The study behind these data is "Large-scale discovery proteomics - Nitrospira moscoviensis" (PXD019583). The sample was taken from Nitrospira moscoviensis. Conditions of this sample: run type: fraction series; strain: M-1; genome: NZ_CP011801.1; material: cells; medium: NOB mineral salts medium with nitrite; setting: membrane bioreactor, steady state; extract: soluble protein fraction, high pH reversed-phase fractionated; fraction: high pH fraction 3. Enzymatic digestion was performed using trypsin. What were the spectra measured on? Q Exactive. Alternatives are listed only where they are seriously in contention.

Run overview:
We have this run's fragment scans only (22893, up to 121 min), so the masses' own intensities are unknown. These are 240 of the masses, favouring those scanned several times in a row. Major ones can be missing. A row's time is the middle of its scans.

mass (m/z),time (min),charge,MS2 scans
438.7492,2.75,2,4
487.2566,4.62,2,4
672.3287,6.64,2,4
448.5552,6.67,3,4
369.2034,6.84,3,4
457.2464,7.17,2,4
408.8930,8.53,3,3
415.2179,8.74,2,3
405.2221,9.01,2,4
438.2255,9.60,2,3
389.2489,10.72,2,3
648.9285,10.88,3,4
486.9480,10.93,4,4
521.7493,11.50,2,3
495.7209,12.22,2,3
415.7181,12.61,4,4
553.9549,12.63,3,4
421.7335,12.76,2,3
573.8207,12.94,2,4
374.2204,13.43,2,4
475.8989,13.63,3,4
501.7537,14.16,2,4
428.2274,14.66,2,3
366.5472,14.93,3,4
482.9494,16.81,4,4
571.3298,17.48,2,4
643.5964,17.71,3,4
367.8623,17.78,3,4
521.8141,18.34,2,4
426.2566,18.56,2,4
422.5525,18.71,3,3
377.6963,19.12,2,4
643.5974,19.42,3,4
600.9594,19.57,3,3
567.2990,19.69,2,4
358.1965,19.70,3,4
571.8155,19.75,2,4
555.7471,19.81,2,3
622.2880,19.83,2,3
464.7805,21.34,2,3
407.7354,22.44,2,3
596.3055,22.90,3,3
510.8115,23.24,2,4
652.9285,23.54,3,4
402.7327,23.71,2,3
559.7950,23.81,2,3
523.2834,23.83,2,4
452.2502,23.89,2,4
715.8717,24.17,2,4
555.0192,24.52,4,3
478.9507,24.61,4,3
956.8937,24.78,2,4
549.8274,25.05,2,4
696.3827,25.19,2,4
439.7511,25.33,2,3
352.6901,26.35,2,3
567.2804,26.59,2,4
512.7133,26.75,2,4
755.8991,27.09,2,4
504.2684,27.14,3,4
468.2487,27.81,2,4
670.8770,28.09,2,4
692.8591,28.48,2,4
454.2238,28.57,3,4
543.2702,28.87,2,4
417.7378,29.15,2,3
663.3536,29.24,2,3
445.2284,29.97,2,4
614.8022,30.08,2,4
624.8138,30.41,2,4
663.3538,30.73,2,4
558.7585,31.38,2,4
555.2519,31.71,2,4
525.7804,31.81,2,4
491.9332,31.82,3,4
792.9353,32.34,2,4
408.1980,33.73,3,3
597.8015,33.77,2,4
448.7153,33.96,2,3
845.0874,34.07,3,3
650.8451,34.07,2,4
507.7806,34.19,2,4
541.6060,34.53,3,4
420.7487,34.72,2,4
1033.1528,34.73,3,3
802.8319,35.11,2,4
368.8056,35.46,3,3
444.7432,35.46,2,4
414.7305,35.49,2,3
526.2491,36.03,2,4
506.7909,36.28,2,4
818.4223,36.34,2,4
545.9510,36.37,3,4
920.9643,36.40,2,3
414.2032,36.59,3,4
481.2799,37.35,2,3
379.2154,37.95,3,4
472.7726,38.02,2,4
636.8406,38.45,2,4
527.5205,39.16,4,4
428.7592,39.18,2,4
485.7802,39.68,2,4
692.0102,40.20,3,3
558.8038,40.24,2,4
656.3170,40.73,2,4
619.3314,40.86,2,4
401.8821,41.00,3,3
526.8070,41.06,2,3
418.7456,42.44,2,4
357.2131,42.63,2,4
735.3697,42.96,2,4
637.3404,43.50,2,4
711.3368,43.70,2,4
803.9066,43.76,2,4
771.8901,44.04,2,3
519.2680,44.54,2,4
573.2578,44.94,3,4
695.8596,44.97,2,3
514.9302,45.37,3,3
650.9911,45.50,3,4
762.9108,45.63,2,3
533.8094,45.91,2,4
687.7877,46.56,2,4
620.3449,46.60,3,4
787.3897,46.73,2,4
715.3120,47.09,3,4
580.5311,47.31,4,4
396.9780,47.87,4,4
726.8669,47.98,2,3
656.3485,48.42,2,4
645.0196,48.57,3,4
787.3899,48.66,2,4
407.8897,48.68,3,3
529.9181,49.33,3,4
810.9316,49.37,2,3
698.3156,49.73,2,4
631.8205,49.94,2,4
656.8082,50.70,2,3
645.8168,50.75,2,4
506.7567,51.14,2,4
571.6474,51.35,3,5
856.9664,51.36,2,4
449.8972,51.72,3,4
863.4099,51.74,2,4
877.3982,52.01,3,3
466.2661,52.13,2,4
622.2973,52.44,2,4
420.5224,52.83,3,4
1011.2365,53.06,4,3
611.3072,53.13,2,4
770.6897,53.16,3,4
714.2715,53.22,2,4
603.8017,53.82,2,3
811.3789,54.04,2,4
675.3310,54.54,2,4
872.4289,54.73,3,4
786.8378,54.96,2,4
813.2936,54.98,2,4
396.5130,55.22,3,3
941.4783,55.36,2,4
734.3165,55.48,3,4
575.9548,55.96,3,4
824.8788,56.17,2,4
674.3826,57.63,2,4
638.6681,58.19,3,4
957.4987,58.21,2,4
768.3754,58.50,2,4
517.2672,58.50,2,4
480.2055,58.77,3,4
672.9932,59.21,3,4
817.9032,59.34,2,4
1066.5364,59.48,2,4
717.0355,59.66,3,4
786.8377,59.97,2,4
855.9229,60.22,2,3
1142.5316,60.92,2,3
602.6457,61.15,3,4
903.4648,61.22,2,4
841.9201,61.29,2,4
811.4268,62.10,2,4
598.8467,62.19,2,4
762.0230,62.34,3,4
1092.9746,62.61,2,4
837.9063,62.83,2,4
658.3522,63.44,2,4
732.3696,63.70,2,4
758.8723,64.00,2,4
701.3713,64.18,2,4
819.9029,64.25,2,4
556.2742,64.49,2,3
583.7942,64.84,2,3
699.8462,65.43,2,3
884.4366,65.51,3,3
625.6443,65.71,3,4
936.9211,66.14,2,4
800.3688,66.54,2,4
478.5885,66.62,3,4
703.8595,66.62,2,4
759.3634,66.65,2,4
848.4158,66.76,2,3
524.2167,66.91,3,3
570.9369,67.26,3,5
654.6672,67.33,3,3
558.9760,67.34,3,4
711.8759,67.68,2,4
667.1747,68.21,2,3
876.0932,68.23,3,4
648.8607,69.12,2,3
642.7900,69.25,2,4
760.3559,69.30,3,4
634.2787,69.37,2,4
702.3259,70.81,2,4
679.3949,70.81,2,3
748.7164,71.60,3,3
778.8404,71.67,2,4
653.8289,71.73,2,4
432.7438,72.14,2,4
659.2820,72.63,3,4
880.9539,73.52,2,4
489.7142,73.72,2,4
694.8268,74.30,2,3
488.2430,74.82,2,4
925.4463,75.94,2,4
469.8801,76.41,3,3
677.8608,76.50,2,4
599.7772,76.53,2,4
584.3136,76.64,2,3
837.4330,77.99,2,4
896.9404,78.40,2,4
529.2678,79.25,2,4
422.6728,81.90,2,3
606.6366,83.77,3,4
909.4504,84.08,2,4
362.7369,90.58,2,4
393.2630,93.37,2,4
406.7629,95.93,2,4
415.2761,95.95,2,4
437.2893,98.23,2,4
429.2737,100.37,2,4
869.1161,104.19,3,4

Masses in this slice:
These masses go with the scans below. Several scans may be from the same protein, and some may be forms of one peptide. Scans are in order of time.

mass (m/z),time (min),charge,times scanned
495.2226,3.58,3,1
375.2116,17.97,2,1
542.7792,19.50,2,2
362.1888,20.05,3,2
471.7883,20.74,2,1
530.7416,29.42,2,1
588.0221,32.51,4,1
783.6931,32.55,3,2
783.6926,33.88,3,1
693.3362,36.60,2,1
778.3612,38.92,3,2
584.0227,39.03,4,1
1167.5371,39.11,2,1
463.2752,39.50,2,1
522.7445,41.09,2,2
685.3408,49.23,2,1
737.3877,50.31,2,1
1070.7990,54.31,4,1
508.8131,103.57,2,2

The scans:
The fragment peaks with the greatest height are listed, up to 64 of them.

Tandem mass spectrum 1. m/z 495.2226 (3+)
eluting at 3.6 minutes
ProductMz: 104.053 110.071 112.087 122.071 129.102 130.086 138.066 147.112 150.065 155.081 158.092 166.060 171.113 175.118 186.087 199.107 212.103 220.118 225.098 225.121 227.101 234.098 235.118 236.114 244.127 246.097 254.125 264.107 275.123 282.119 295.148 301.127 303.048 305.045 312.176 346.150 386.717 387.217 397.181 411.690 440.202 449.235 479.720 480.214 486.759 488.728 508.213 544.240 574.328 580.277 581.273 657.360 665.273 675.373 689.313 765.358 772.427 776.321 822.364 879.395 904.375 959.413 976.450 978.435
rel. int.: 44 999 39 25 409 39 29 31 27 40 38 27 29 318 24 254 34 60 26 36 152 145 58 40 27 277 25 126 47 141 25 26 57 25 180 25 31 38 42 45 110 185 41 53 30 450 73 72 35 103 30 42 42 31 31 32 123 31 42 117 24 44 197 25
Proposed peptide: GSHPEPGGGQMHHR (almost certain, 99%)
Annotated peaks: 175.118 = y1+ | 312.176 = y2+ | 449.235 = y3+ | 225.121 = y3++ | 580.277 = y4+ | 765.358 = y6+ | 411.690 = y7++ | 879.395 = y8+ | 440.202 = y8++ | 976.450 = y9+ | 488.728 = y9++ | 282.119 = b3+ | 508.213 = b5+ | 776.321 = b9+ | 158.092 = y1-NH3+ | 295.148 = y2-NH3+ | 480.214 = y9-NH3++ | 544.240 = y10-H2O++ | 264.107 = b3-H2O+ | 254.125 = a3+ | 155.081 = internal PG | 186.087 = internal GQ | 199.107 = internal PE-CO | 212.103 = internal PGG | 225.098 = internal SH | 227.101 = internal PE | 235.118 = internal HP | 275.123 = internal HH | 397.181 = internal PGGGQ | 104.053 = imm(M) | 110.071 = imm(H) | 112.087 = imm(R-NH3)

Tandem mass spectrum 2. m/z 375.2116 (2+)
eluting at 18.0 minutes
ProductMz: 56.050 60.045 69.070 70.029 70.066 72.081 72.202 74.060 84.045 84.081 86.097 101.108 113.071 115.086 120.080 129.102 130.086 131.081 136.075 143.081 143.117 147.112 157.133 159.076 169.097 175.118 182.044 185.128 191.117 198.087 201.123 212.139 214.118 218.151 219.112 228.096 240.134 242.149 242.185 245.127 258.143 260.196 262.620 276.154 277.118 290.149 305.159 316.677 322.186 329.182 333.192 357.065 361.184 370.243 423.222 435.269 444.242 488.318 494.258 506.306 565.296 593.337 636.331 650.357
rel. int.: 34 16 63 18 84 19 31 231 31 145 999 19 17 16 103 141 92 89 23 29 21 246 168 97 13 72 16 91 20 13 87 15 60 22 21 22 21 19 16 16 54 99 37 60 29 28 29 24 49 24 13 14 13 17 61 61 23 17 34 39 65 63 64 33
Proposed peptide: IAAAFEK (almost certain, 99%)
Annotated peaks: 147.112 = y1+ | 276.154 = y2+ | 423.222 = y3+ | 494.258 = y4+ | 565.296 = y5+ | 636.331 = y6+ | 185.128 = b2+ | 129.102 = y1-H2O+ | 130.086 = y1-NH3+ | 258.143 = y2-H2O+ | 157.133 = a2+ | 115.086 = internal AA-CO | 143.081 = internal AA | 191.117 = internal AF-CO | 214.118 = internal AAA | 219.112 = internal AF | 277.118 = internal FE | 290.149 = internal AAF | 361.184 = internal AAAF | 84.045 = imm(E-H2O) | 84.081 = imm(K-NH3) | 86.097 = imm(L/I) | 101.108 = imm(K) | 120.080 = imm(F)
Likely co-fragmented peptide: TGSAIFR, 2+, precursor 376.21. Ions: 159.076 = b2+ | 175.118 = y1+ | 322.186 = y2+ | 435.269 = y3+ | 506.306 = y4+ | 593.337 = y5+ | 650.357 = y6+

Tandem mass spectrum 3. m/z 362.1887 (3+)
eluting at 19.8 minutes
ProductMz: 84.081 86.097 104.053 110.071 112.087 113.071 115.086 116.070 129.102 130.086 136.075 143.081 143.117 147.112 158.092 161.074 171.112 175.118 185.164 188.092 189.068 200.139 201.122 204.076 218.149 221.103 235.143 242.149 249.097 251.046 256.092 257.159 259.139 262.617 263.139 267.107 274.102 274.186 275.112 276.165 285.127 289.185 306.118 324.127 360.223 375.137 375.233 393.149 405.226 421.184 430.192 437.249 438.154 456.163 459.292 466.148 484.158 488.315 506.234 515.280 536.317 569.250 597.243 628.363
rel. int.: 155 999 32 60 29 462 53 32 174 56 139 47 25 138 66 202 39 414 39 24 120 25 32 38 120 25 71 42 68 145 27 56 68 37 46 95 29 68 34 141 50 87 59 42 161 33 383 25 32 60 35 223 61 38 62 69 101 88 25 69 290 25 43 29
Proposed peptide: EHGC[Carbamidomethyl]LLVTR (almost certain, 99%)
Annotated peaks: 175.118 = y1+ | 276.165 = y2+ | 375.233 = y3+ | 488.315 = y4+ | 267.107 = b2+ | 324.127 = b3+ | 484.158 = b4+ | 597.243 = b5+ | 158.092 = y1-NH3+ | 259.139 = y2-NH3+ | 249.097 = b2-H2O+ | 306.118 = b3-H2O+ | 466.148 = b4-H2O+ | 456.163 = a4+ | 569.250 = a5+ | 201.122 = internal VT | 86.097 = imm(L/I) | 110.071 = imm(H) | 112.087 = imm(R-NH3)
Likely co-fragmented peptide: IKDSALVAAAK, 3+, precursor 362.89. Ions: 147.112 = y1+ | 218.149 = y2+ | 289.185 = y3+ | 360.223 = y4+ | 459.292 = y5+ | 515.280 = b5+ | 628.363 = b6+

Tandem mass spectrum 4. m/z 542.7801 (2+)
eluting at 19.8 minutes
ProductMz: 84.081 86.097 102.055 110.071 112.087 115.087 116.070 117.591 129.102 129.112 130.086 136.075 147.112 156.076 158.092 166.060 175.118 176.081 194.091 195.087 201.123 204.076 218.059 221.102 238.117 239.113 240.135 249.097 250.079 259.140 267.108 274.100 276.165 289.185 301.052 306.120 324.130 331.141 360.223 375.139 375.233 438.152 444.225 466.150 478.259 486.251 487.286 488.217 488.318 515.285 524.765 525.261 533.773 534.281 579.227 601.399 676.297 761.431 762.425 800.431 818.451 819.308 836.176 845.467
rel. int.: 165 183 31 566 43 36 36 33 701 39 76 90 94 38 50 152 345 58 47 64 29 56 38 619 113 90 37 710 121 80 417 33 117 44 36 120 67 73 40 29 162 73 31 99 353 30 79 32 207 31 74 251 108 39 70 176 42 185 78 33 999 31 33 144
Same neutral mass as scan 3, at another charge and at about the same time. Shared peaks include scan 3's b2+, b3+, y1+, y2+, y3+ and y4+.
Proposed peptide: EHGC[Carbamidomethyl]LLVTR (almost certain, 99%)
Annotated peaks: 175.118 = y1+ | 276.165 = y2+ | 375.233 = y3+ | 488.318 = y4+ | 601.399 = y5+ | 761.431 = y6+ | 818.451 = y7+ | 478.259 = y8++ | 267.108 = b2+ | 324.130 = b3+ | 158.092 = y1-NH3+ | 259.140 = y2-NH3+ | 249.097 = b2-H2O+ | 306.120 = b3-H2O+ | 466.150 = b4-H2O+ | 579.227 = b5-H2O+ | 102.055 = a1+ | 239.113 = a2+ | 533.773 = prec-H2O++ | 195.087 = internal HG | 201.123 = internal VT | 218.059 = internal GC[Carbamidomethyl] | 331.141 = internal GC[Carbamidomethyl]L | 444.225 = internal GC[Carbamidomethyl]LL | 86.097 = imm(L/I) | 110.071 = imm(H) | 112.087 = imm(R-NH3) | 129.112 = imm(R)

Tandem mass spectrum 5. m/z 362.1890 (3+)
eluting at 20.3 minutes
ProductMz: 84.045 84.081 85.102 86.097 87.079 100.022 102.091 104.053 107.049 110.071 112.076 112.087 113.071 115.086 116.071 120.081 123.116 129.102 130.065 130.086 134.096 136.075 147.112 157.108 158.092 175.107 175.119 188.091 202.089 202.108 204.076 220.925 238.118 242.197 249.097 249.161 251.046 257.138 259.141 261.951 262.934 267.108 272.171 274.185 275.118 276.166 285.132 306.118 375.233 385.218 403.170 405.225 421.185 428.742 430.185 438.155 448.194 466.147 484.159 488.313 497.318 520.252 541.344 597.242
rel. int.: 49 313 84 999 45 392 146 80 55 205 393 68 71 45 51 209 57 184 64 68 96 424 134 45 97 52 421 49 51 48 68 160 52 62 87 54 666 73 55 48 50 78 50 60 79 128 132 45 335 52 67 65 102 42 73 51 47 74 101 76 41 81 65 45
The same neutral mass as scan 4, in a different charge state and at about the same time. Recurring here: scan 4's b2+, y1+, y2+, y3+ and y4+.
Proposed peptide: EHGC[Carbamidomethyl]LLVTR (almost certain, 99%)
Annotated peaks: 175.119 = y1+ | 276.166 = y2+ | 375.233 = y3+ | 488.313 = y4+ | 267.108 = b2+ | 484.159 = b4+ | 597.242 = b5+ | 157.108 = y1-H2O+ | 158.092 = y1-NH3+ | 259.141 = y2-NH3+ | 249.097 = b2-H2O+ | 306.118 = b3-H2O+ | 466.147 = b4-H2O+ | 84.045 = imm(E-H2O) | 86.097 = imm(L/I) | 110.071 = imm(H) | 112.087 = imm(R-NH3)

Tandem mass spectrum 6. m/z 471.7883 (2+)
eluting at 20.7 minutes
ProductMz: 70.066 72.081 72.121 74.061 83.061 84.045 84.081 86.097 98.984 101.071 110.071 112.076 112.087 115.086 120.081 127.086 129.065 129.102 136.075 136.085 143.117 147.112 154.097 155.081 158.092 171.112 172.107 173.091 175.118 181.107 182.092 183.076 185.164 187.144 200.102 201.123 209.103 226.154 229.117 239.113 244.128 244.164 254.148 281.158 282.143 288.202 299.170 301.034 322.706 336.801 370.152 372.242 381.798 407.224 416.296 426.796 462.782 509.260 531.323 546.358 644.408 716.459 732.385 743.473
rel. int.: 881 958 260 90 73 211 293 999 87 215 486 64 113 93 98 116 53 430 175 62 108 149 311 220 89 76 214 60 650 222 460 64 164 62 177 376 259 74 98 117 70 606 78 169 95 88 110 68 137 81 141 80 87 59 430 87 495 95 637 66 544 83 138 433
Proposed peptide: QAVIDKLR (almost certain, 99%)
Annotated peaks: 175.118 = y1+ | 288.202 = y2+ | 416.296 = y3+ | 531.323 = y4+ | 644.408 = y5+ | 322.706 = y5++ | 743.473 = y6+ | 372.242 = y6++ | 200.102 = b2+ | 299.170 = b3+ | 158.092 = y1-NH3+ | 182.092 = b2-H2O+ | 183.076 = b2-NH3+ | 281.158 = b3-H2O+ | 282.143 = b3-NH3+ | 101.071 = a1+ | 172.107 = a2+ | 462.782 = prec-H2O++ | 143.117 = internal AV-CO | 171.112 = internal AV | 201.123 = internal ID-CO | 229.117 = internal ID | 244.128 = internal DK | 72.081 = imm(V) | 84.045 = imm(Q-NH3) | 84.081 = imm(K-NH3) | 86.097 = imm(L/I) | 112.087 = imm(R-NH3)

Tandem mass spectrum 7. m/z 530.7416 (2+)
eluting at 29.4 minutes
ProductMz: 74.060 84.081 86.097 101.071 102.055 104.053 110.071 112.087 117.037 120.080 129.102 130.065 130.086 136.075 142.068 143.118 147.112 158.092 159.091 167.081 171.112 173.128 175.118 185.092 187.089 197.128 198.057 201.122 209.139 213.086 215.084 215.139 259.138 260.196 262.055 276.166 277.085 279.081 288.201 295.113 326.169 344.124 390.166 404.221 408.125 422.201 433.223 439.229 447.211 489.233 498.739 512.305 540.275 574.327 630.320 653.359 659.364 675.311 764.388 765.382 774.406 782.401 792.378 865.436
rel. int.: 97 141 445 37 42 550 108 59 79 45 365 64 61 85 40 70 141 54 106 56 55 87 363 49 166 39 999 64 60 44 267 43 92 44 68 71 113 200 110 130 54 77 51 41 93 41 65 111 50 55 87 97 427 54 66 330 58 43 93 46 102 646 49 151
Proposed peptide: MM[Oxidation]EITYTR (more likely than not, 80%); or M[Oxidation]MEITYTR (less likely, 20%)
These differ only in where the modification sits.
Annotated peaks for the first candidate: 175.118 = y1+ | 276.166 = y2+ | 439.229 = y3+ | 540.275 = y4+ | 653.359 = y5+ | 782.401 = y6+ | 279.081 = b2+ | 408.125 = b3+ | 158.092 = y1-NH3+ | 259.138 = y2-NH3+ | 422.201 = y3-NH3+ | 764.388 = y6-H2O+ | 765.382 = y6-NH3+ | 865.436 = y7-CH4SO+ | 215.084 = b2-CH4SO+ | 344.124 = b3-CH4SO+ | 498.739 = prec-CH4SO++ | 197.128 = internal IT-H2O | 215.139 = internal IT | 277.085 = internal M[Oxidation]E | 390.166 = internal M[Oxidation]EI | 74.060 = imm(T) | 86.097 = imm(L/I) | 102.055 = imm(E) | 104.053 = imm(M) | 112.087 = imm(R-NH3) | 136.075 = imm(Y)

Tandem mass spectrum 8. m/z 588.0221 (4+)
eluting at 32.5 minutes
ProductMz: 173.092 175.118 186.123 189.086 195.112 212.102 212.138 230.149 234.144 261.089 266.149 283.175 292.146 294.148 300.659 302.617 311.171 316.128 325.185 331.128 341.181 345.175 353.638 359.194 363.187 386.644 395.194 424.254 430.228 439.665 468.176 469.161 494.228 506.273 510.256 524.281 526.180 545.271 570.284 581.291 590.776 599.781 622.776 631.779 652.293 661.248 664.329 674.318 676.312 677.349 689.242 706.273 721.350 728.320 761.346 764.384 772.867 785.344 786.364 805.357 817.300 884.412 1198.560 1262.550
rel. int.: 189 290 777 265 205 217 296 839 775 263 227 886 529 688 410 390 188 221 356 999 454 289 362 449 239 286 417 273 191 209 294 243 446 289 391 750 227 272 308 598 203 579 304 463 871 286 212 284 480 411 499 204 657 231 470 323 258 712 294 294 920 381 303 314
Proposed peptide: TKEWMEPGKPPAESEGTAEM[Oxidation]K (almost certain, 99%)
Annotated peaks: 294.148 = y2+ | 212.102 = y3++ | 494.228 = y4+ | 652.293 = y6+ | 1262.550 = y12+ | 631.779 = y12++ | 772.867 = y15++ | 230.149 = b2+ | 359.194 = b3+ | 545.271 = b4+ | 676.312 = b5+ | 805.357 = b6+ | 430.228 = y4-CH4SO+ | 1198.560 = y12-CH4SO+ | 599.781 = y12-CH4SO++ | 622.776 = y12-H2O++ | 212.138 = b2-H2O+ | 341.181 = b3-H2O+ | 884.412 = b7-H2O+ | 266.149 = internal PPA | 283.175 = internal PGK | 395.194 = internal PPAE
Likely co-fragmented peptide: GGGC[Carbamidomethyl]HGYQYGM[Oxidation]AFESK, 3+, precursor 588.91. Ions: 234.144 = y2+ | 363.187 = y3+ | 469.161 = b5+ | 510.256 = y4+ | 526.180 = b6+ | 581.291 = y5+ | 689.242 = b7+ | 785.344 = y7+ | 817.300 = b8+

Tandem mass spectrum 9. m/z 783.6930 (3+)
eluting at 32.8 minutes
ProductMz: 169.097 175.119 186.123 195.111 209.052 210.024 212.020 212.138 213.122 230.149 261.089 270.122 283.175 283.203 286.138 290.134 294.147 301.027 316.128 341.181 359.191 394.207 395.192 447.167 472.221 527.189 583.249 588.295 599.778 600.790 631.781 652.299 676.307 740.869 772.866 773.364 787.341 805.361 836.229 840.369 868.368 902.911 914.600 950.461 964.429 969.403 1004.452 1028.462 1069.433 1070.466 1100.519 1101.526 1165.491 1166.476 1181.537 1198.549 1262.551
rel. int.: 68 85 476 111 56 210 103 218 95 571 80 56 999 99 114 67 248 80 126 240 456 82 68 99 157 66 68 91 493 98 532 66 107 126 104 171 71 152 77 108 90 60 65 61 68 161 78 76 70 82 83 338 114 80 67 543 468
Same neutral mass as scan 8, at another charge and at about the same time. The peaks in common include that scan's b3+, b5+, b6+, y2+, y6+, y12+, y12++ and y15++.
Proposed peptide: TKEWMEPGKPPAESEGTAEM[Oxidation]K (almost certain, 99%)
Annotated peaks: 294.147 = y2+ | 652.299 = y6+ | 868.368 = y8+ | 1165.491 = y11+ | 583.249 = y11++ | 1262.551 = y12+ | 631.781 = y12++ | 772.866 = y15++ | 902.911 = y17++ | 230.149 = b2+ | 359.191 = b3+ | 676.307 = b5+ | 805.361 = b6+ | 1028.462 = b19++ | 588.295 = y6-CH4SO+ | 1004.452 = y10-CH4SO+ | 1198.549 = y12-CH4SO+ | 599.778 = y12-CH4SO++ | 740.869 = y15-CH4SO++ | 212.138 = b2-H2O+ | 213.122 = b2-NH3+ | 341.181 = b3-H2O+ | 787.341 = b6-H2O+ | 283.175 = internal PGK | 395.192 = internal PPAE | 447.167 = internal EWM | 773.364 = y15++ iso1

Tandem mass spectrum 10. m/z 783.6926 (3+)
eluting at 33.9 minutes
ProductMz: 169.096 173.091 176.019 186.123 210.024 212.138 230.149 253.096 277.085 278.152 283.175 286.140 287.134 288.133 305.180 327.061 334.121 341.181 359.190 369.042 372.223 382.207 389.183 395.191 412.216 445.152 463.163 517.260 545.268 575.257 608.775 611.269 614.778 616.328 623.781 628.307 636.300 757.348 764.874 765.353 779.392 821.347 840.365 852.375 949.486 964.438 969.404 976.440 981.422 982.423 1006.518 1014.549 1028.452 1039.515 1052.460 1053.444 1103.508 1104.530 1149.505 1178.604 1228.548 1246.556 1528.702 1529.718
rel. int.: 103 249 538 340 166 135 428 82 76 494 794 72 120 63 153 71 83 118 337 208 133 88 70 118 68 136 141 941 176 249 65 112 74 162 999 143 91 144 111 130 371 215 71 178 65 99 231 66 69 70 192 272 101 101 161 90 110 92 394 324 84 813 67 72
The same neutral mass as scan 8, in a different charge state. A modification may sit on another residue here, which would move the fragments between the two sites. The peaks in common include scan 8's b2+, b3+ and b4+.
Proposed peptide: TKEWM[Oxidation]EPGKPPAESEGTAEMK (almost certain, 99%)
Annotated peaks: 278.152 = y2+ | 636.300 = y6+ | 765.353 = y7+ | 852.375 = y8+ | 981.422 = y9+ | 1052.460 = y10+ | 1149.505 = y11+ | 575.257 = y11++ | 1246.556 = y12+ | 623.781 = y12++ | 764.874 = y15++ | 230.149 = b2+ | 359.190 = b3+ | 545.268 = b4+ | 821.347 = b6+ | 1103.508 = b9+ | 389.183 = y3-H2O+ | 1228.548 = y12-H2O+ | 614.778 = y12-H2O++ | 212.138 = b2-H2O+ | 341.181 = b3-H2O+ | 628.307 = b5-CH4SO+ | 757.348 = b6-CH4SO+ | 1039.515 = b9-CH4SO+ | 169.096 = internal PA | 173.091 = internal TA | 186.123 = internal GK | 277.085 = internal M[Oxidation]E | 283.175 = internal PGK | 334.121 = internal WM[Oxidation] | 395.191 = internal PPAE | 412.216 = internal EPGK | 445.152 = internal EWM[Oxidation]-H2O | 463.163 = internal EWM[Oxidation] | 611.269 = internal PPAESE | 982.423 = y9+ iso1

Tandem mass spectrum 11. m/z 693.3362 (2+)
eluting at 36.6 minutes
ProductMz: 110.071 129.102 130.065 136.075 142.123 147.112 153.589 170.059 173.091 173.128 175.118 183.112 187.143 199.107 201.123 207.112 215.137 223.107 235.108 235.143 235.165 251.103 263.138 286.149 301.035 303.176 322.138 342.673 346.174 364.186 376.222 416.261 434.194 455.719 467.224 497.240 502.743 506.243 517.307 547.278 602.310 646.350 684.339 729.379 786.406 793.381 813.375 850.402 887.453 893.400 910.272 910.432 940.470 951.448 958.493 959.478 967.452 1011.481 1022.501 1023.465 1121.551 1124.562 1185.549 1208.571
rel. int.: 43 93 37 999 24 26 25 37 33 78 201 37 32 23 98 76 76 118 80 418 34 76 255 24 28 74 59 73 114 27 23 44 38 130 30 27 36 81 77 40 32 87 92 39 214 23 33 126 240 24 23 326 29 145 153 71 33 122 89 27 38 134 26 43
Proposed peptide: LSYATGM[Oxidation]ETIQR (almost certain, 99%)
Annotated peaks: 175.118 = y1+ | 303.176 = y2+ | 416.261 = y3+ | 517.307 = y4+ | 646.350 = y5+ | 793.381 = y6+ | 850.402 = y7+ | 951.448 = y8+ | 1022.501 = y9+ | 1185.549 = y10+ | 201.123 = b2+ | 364.186 = b3+ | 286.149 = y2-NH3+ | 786.406 = y7-CH4SO+ | 887.453 = y8-CH4SO+ | 467.224 = y8-H2O++ | 958.493 = y9-CH4SO+ | 502.743 = y9-H2O++ | 1121.551 = y10-CH4SO+ | 183.112 = b2-H2O+ | 346.174 = b3-H2O+ | 173.128 = a2+ | 684.339 = prec-H2O++ | 173.091 = internal AT | 187.143 = internal TI-CO | 207.112 = internal YA-CO | 215.137 = internal TI | 223.107 = internal SY-CO | 235.108 = internal YA | 251.103 = internal SY | 322.138 = internal SYA | 136.075 = imm(Y)

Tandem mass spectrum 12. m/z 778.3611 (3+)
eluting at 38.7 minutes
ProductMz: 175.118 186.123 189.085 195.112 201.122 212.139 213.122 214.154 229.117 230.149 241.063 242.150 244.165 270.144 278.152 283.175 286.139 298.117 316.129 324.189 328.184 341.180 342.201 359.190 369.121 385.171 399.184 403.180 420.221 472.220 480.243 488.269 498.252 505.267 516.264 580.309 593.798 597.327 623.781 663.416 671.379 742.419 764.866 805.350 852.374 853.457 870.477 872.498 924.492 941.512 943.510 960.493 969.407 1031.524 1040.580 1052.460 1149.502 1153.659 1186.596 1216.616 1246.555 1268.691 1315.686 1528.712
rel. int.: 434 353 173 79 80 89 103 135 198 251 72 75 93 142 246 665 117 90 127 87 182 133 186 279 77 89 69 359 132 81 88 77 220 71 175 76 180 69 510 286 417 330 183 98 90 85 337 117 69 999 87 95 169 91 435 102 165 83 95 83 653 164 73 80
Against scan 10, this peptide measures about 15.99 Da lighter. Shared peaks include that scan's b3+, y2+, y8+, y10+, y11+, y12+, y12++ and y15++. Moved by the same mass: that scan's b6+ to 805.350.
Proposed peptide: TKEWMEPGKPPAESEGTAEMK (highly likely, 90%)
Annotated peaks: 278.152 = y2+ | 852.374 = y8+ | 1052.460 = y10+ | 1149.502 = y11+ | 1246.555 = y12+ | 623.781 = y12++ | 1528.712 = y15+ | 764.866 = y15++ | 230.149 = b2+ | 359.190 = b3+ | 805.350 = b6+ | 403.180 = b6++ | 212.139 = b2-H2O+ | 213.122 = b2-NH3+ | 341.180 = b3-H2O+ | 283.175 = internal PGK | 385.171 = internal PAES

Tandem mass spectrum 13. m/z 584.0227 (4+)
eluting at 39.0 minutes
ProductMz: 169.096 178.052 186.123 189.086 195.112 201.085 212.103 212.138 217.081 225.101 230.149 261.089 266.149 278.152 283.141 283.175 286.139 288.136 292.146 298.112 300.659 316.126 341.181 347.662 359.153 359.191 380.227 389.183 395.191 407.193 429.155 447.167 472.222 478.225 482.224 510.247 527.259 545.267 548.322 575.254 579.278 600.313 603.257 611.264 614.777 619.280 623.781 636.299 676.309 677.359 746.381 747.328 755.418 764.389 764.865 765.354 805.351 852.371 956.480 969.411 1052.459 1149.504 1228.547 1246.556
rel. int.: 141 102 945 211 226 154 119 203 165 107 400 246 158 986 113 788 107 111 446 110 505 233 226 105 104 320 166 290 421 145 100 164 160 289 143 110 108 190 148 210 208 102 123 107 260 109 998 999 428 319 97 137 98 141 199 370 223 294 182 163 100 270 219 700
The same neutral mass as scan 12, at another charge and at about the same time. Recurring here: scan 12's b6+, y2+, y8+, y10+, y11+, y12+, y12++ and y15++.
Proposed peptide: TKEWMEPGKPPAESEGTAEMK (almost certain, 99%)
Annotated peaks: 278.152 = y2+ | 407.193 = y3+ | 478.225 = y4+ | 579.278 = y5+ | 636.299 = y6+ | 852.371 = y8+ | 1052.459 = y10+ | 1149.504 = y11+ | 575.254 = y11++ | 1246.556 = y12+ | 623.781 = y12++ | 764.865 = y15++ | 510.247 = y15+++ | 230.149 = b2+ | 359.191 = b3+ | 545.267 = b4+ | 676.309 = b5+ | 805.351 = b6+ | 619.280 = b17+++ | 389.183 = y3-H2O+ | 747.328 = y7-H2O+ | 1228.547 = y12-H2O+ | 614.777 = y12-H2O++ | 212.138 = b2-H2O+ | 341.181 = b3-H2O+ | 527.259 = b4-H2O+ | 169.096 = internal PA | 186.123 = internal GK | 189.086 = internal ES-CO | 195.112 = internal PP | 201.085 = internal AE | 217.081 = internal ES | 261.089 = internal ME | 266.149 = internal PPA | 283.175 = internal PGK | 316.126 = internal EW | 359.153 = internal EGTA | 380.227 = internal PGKP | 395.191 = internal PPAE | 429.155 = internal EWM-H2O | 447.167 = internal EWM | 482.224 = internal PPAES | 611.264 = internal PPAESE

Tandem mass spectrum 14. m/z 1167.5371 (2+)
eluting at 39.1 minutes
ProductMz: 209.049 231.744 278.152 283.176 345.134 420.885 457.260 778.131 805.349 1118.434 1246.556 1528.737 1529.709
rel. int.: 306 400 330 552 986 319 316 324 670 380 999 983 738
Proposed peptide: TKEWMEPGKPPAESEGTAEMK picked at isotope +1 (about even, 60%); or something unlisted (about even, 40%)
Annotated peaks: 278.152 = y2+ | 1246.556 = y12+ | 1528.737 = y15+ | 805.349 = b6+ | 283.176 = internal PGK

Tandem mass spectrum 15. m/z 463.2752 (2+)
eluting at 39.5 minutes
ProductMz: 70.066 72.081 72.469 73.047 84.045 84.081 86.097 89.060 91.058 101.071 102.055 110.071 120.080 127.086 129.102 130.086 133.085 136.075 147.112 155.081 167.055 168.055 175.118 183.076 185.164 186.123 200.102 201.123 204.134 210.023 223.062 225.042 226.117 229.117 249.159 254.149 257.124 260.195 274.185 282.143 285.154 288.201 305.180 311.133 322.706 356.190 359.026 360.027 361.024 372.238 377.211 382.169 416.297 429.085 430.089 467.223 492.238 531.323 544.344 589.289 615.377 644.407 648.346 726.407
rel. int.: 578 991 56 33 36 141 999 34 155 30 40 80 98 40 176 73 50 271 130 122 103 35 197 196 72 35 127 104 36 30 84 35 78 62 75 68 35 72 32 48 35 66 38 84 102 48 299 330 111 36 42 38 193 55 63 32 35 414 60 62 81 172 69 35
Compared with scan 6, the neutral mass is about 17.03 Da lighter. Recurring here: scan 6's y1+, y2+, y3+, y4+, y5+, y5++ and y6++. Shifted by that mass: scan 6's b2+ to 183.076, b3+ to 282.143.
Proposed peptide: [Gln->pyro-Glu]-QAVIDKLR (almost certain, 99%)
Annotated peaks: 175.118 = y1+ | 288.201 = y2+ | 416.297 = y3+ | 531.323 = y4+ | 644.407 = y5+ | 322.706 = y5++ | 372.238 = y6++ | 183.076 = b2+ | 282.143 = b3+ | 492.238 = b5-H2O+ | 84.045 = a1+ | 155.081 = a2+ | 254.149 = a3+ | 201.123 = internal ID-CO | 229.117 = internal ID | 72.081 = imm(V) | 84.081 = imm(K-NH3) | 86.097 = imm(L/I) | 101.071 = imm(Q)

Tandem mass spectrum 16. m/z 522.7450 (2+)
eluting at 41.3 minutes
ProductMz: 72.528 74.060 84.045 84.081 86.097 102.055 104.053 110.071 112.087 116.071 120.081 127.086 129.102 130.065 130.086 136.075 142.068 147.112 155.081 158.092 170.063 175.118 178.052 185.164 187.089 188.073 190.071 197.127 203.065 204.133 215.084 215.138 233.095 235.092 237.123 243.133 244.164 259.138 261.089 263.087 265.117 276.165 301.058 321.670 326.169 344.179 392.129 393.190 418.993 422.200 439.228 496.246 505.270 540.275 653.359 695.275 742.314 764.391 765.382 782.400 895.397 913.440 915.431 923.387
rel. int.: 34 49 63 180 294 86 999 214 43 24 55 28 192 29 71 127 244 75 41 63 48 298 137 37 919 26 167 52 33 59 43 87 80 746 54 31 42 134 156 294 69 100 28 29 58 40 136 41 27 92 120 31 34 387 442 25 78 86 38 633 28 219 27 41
Proposed peptide: MMEITYTR (almost certain, 99%)
Annotated peaks: 175.118 = y1+ | 276.165 = y2+ | 439.228 = y3+ | 540.275 = y4+ | 653.359 = y5+ | 782.400 = y6+ | 913.440 = y7+ | 263.087 = b2+ | 392.129 = b3+ | 158.092 = y1-NH3+ | 259.138 = y2-NH3+ | 422.200 = y3-NH3+ | 764.391 = y6-H2O+ | 235.092 = a2+ | 197.127 = internal IT-H2O | 215.138 = internal IT | 233.095 = internal ME-CO | 237.123 = internal TY-CO | 243.133 = internal EI | 261.089 = internal ME | 265.117 = internal TY | 326.169 = internal EIT-H2O | 344.179 = internal EIT | 74.060 = imm(T) | 84.045 = imm(E-H2O) | 86.097 = imm(L/I) | 102.055 = imm(E) | 104.053 = imm(M) | 112.087 = imm(R-NH3) | 136.075 = imm(Y)

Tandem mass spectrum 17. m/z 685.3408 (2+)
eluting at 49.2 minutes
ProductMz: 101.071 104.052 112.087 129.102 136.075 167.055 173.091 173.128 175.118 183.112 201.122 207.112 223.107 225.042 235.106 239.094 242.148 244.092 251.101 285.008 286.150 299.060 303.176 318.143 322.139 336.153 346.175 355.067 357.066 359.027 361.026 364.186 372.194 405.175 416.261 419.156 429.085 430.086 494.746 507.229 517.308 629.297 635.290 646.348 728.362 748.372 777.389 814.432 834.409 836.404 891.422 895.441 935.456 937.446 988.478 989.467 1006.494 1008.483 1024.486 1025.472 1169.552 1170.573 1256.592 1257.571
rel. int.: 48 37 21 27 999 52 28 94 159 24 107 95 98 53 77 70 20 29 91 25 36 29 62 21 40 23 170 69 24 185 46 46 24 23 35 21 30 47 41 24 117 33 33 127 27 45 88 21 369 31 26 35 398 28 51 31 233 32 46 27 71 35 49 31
Relative to scan 11, this peptide measures about 15.99 Da lighter. The peaks in common include scan 11's b2+, b3+, y1+, y2+, y3+, y4+ and y5+. Shifted by that mass: scan 11's y6+ to 777.389, y7+ to 834.409, y8+ to 935.456, y9+ to 1006.494, y10+ to 1169.552.
Proposed peptide: LSYATGMETIQR (almost certain, 99%)
Annotated peaks: 175.118 = y1+ | 303.176 = y2+ | 416.261 = y3+ | 517.308 = y4+ | 646.348 = y5+ | 777.389 = y6+ | 834.409 = y7+ | 935.456 = y8+ | 1006.494 = y9+ | 1169.552 = y10+ | 1256.592 = y11+ | 201.122 = b2+ | 364.186 = b3+ | 286.150 = y2-NH3+ | 988.478 = y9-H2O+ | 989.467 = y9-NH3+ | 494.746 = y9-H2O++ | 183.112 = b2-H2O+ | 346.175 = b3-H2O+ | 173.128 = a2+ | 173.091 = internal AT | 207.112 = internal YA-CO | 223.107 = internal SY-CO | 235.106 = internal YA | 242.148 = internal IQ | 251.101 = internal SY | 318.143 = internal YAT-H2O | 322.139 = internal SYA | 336.153 = internal YAT | 419.156 = internal TGME | 101.071 = imm(Q) | 104.052 = imm(M) | 112.087 = imm(R-NH3) | 136.075 = imm(Y)

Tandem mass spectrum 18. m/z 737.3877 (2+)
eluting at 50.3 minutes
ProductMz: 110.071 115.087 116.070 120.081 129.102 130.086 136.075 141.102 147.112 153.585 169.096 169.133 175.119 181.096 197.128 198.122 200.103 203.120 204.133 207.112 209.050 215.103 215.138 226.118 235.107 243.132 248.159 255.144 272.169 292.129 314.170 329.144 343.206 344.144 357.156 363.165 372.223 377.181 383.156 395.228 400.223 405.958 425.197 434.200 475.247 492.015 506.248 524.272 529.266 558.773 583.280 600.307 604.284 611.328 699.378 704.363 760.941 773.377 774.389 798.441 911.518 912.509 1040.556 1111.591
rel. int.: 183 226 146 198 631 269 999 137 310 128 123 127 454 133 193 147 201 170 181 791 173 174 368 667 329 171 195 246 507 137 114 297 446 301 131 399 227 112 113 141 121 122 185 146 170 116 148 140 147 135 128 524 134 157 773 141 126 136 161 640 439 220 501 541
Proposed peptide: AYQAELVVQEAPR (almost certain, 99%)
Annotated peaks: 175.119 = y1+ | 272.169 = y2+ | 343.206 = y3+ | 600.307 = y5+ | 699.378 = y6+ | 798.441 = y7+ | 911.518 = y8+ | 1040.556 = y9+ | 1111.591 = y10+ | 235.107 = b2+ | 363.165 = b3+ | 434.200 = b4+ | 255.144 = y2-NH3+ | 583.280 = y5-NH3+ | 611.328 = y11-H2O++ | 207.112 = a2+ | 141.102 = internal AP-CO | 169.096 = internal AP | 200.103 = internal QA | 215.138 = internal EL-CO | 243.132 = internal EL | 292.129 = internal YQ | 314.170 = internal AEL | 329.144 = internal QAE | 136.075 = imm(Y)

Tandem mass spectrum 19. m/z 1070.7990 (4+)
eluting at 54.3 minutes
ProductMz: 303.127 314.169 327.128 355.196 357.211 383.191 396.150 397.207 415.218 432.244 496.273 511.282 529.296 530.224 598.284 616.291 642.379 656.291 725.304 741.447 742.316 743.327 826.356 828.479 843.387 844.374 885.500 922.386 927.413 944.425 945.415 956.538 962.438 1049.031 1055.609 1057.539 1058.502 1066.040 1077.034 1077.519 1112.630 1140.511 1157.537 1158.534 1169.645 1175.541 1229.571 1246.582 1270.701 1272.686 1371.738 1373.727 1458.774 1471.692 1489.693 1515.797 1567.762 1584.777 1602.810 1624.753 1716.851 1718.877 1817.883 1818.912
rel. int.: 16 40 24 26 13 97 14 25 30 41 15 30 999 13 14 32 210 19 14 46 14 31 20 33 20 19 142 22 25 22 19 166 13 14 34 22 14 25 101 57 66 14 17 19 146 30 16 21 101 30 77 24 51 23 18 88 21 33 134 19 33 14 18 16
Proposed peptide: no confident match

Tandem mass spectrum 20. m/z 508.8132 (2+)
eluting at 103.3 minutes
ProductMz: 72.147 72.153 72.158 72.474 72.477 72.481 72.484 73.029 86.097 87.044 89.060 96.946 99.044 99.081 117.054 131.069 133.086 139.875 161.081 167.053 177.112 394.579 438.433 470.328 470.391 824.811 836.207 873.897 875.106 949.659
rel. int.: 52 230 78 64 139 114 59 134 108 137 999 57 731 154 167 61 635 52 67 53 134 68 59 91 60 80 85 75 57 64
Proposed peptide: no peptide assigned

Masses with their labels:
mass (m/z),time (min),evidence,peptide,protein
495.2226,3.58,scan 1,GSHPEPGGGQMHHR,DUF1579 domain-containing protein (A0A0K2G7H0)
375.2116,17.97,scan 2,IAAAFEK,aspC
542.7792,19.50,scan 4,EHGC[Carbamidomethyl]LLVTR,DUF5615 domain-containing protein (A0A0K2GGA5)
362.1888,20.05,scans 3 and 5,EHGC[Carbamidomethyl]LLVTR,DUF5615 domain-containing protein (A0A0K2GGA5)
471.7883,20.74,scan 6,QAVIDKLR,aspC
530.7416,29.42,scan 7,MM[Oxidation]EITYTR (site uncertain),DUF1579 domain-containing protein (A0A0K2G7H0)
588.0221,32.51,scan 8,TKEWMEPGKPPAESEGTAEM[Oxidation]K,DUF1579 domain-containing protein (A0A0K2G7H0)
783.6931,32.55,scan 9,TKEWMEPGKPPAESEGTAEM[Oxidation]K,DUF1579 domain-containing protein (A0A0K2G7H0)
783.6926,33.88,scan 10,TKEWM[Oxidation]EPGKPPAESEGTAEMK,DUF1579 domain-containing protein (A0A0K2G7H0)
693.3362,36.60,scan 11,LSYATGM[Oxidation]ETIQR,aspC
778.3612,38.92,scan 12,TKEWMEPGKPPAESEGTAEMK,DUF1579 domain-containing protein (A0A0K2G7H0)
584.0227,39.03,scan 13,TKEWMEPGKPPAESEGTAEMK,DUF1579 domain-containing protein (A0A0K2G7H0)
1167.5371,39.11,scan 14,TKEWMEPGKPPAESEGTAEMK picked at isotope +1 (uncertain),"DUF1579 domain-containing protein (A0A0K2G7H0), if the peptide is right"
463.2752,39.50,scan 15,[Gln->pyro-Glu]-QAVIDKLR,aspC
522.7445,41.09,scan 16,MMEITYTR,DUF1579 domain-containing protein (A0A0K2G7H0)
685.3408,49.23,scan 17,LSYATGMETIQR,aspC
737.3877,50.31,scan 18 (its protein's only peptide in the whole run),AYQAELVVQEAPR,degP (rests on one peptide)
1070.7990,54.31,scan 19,no label,-
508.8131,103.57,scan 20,no label,-

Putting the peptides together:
- Scans 1, 7, 8, 9, 10, 12, 13 and 16: 3 peptides of DUF1579 domain-containing protein (NITMOv2_0449, A0A0K2G7H0). These scans cover residues 64-84, 150-163 and 194-201 of its 203 residues. Scan 14 may belong here too.
- Scans 2, 6, 11, 15 and 17: 3 peptides of Aminotransferase (aspC, A0A0K2GBZ8). These scans cover residues 74-81, 373-384 and 389-395 of its 398 residues.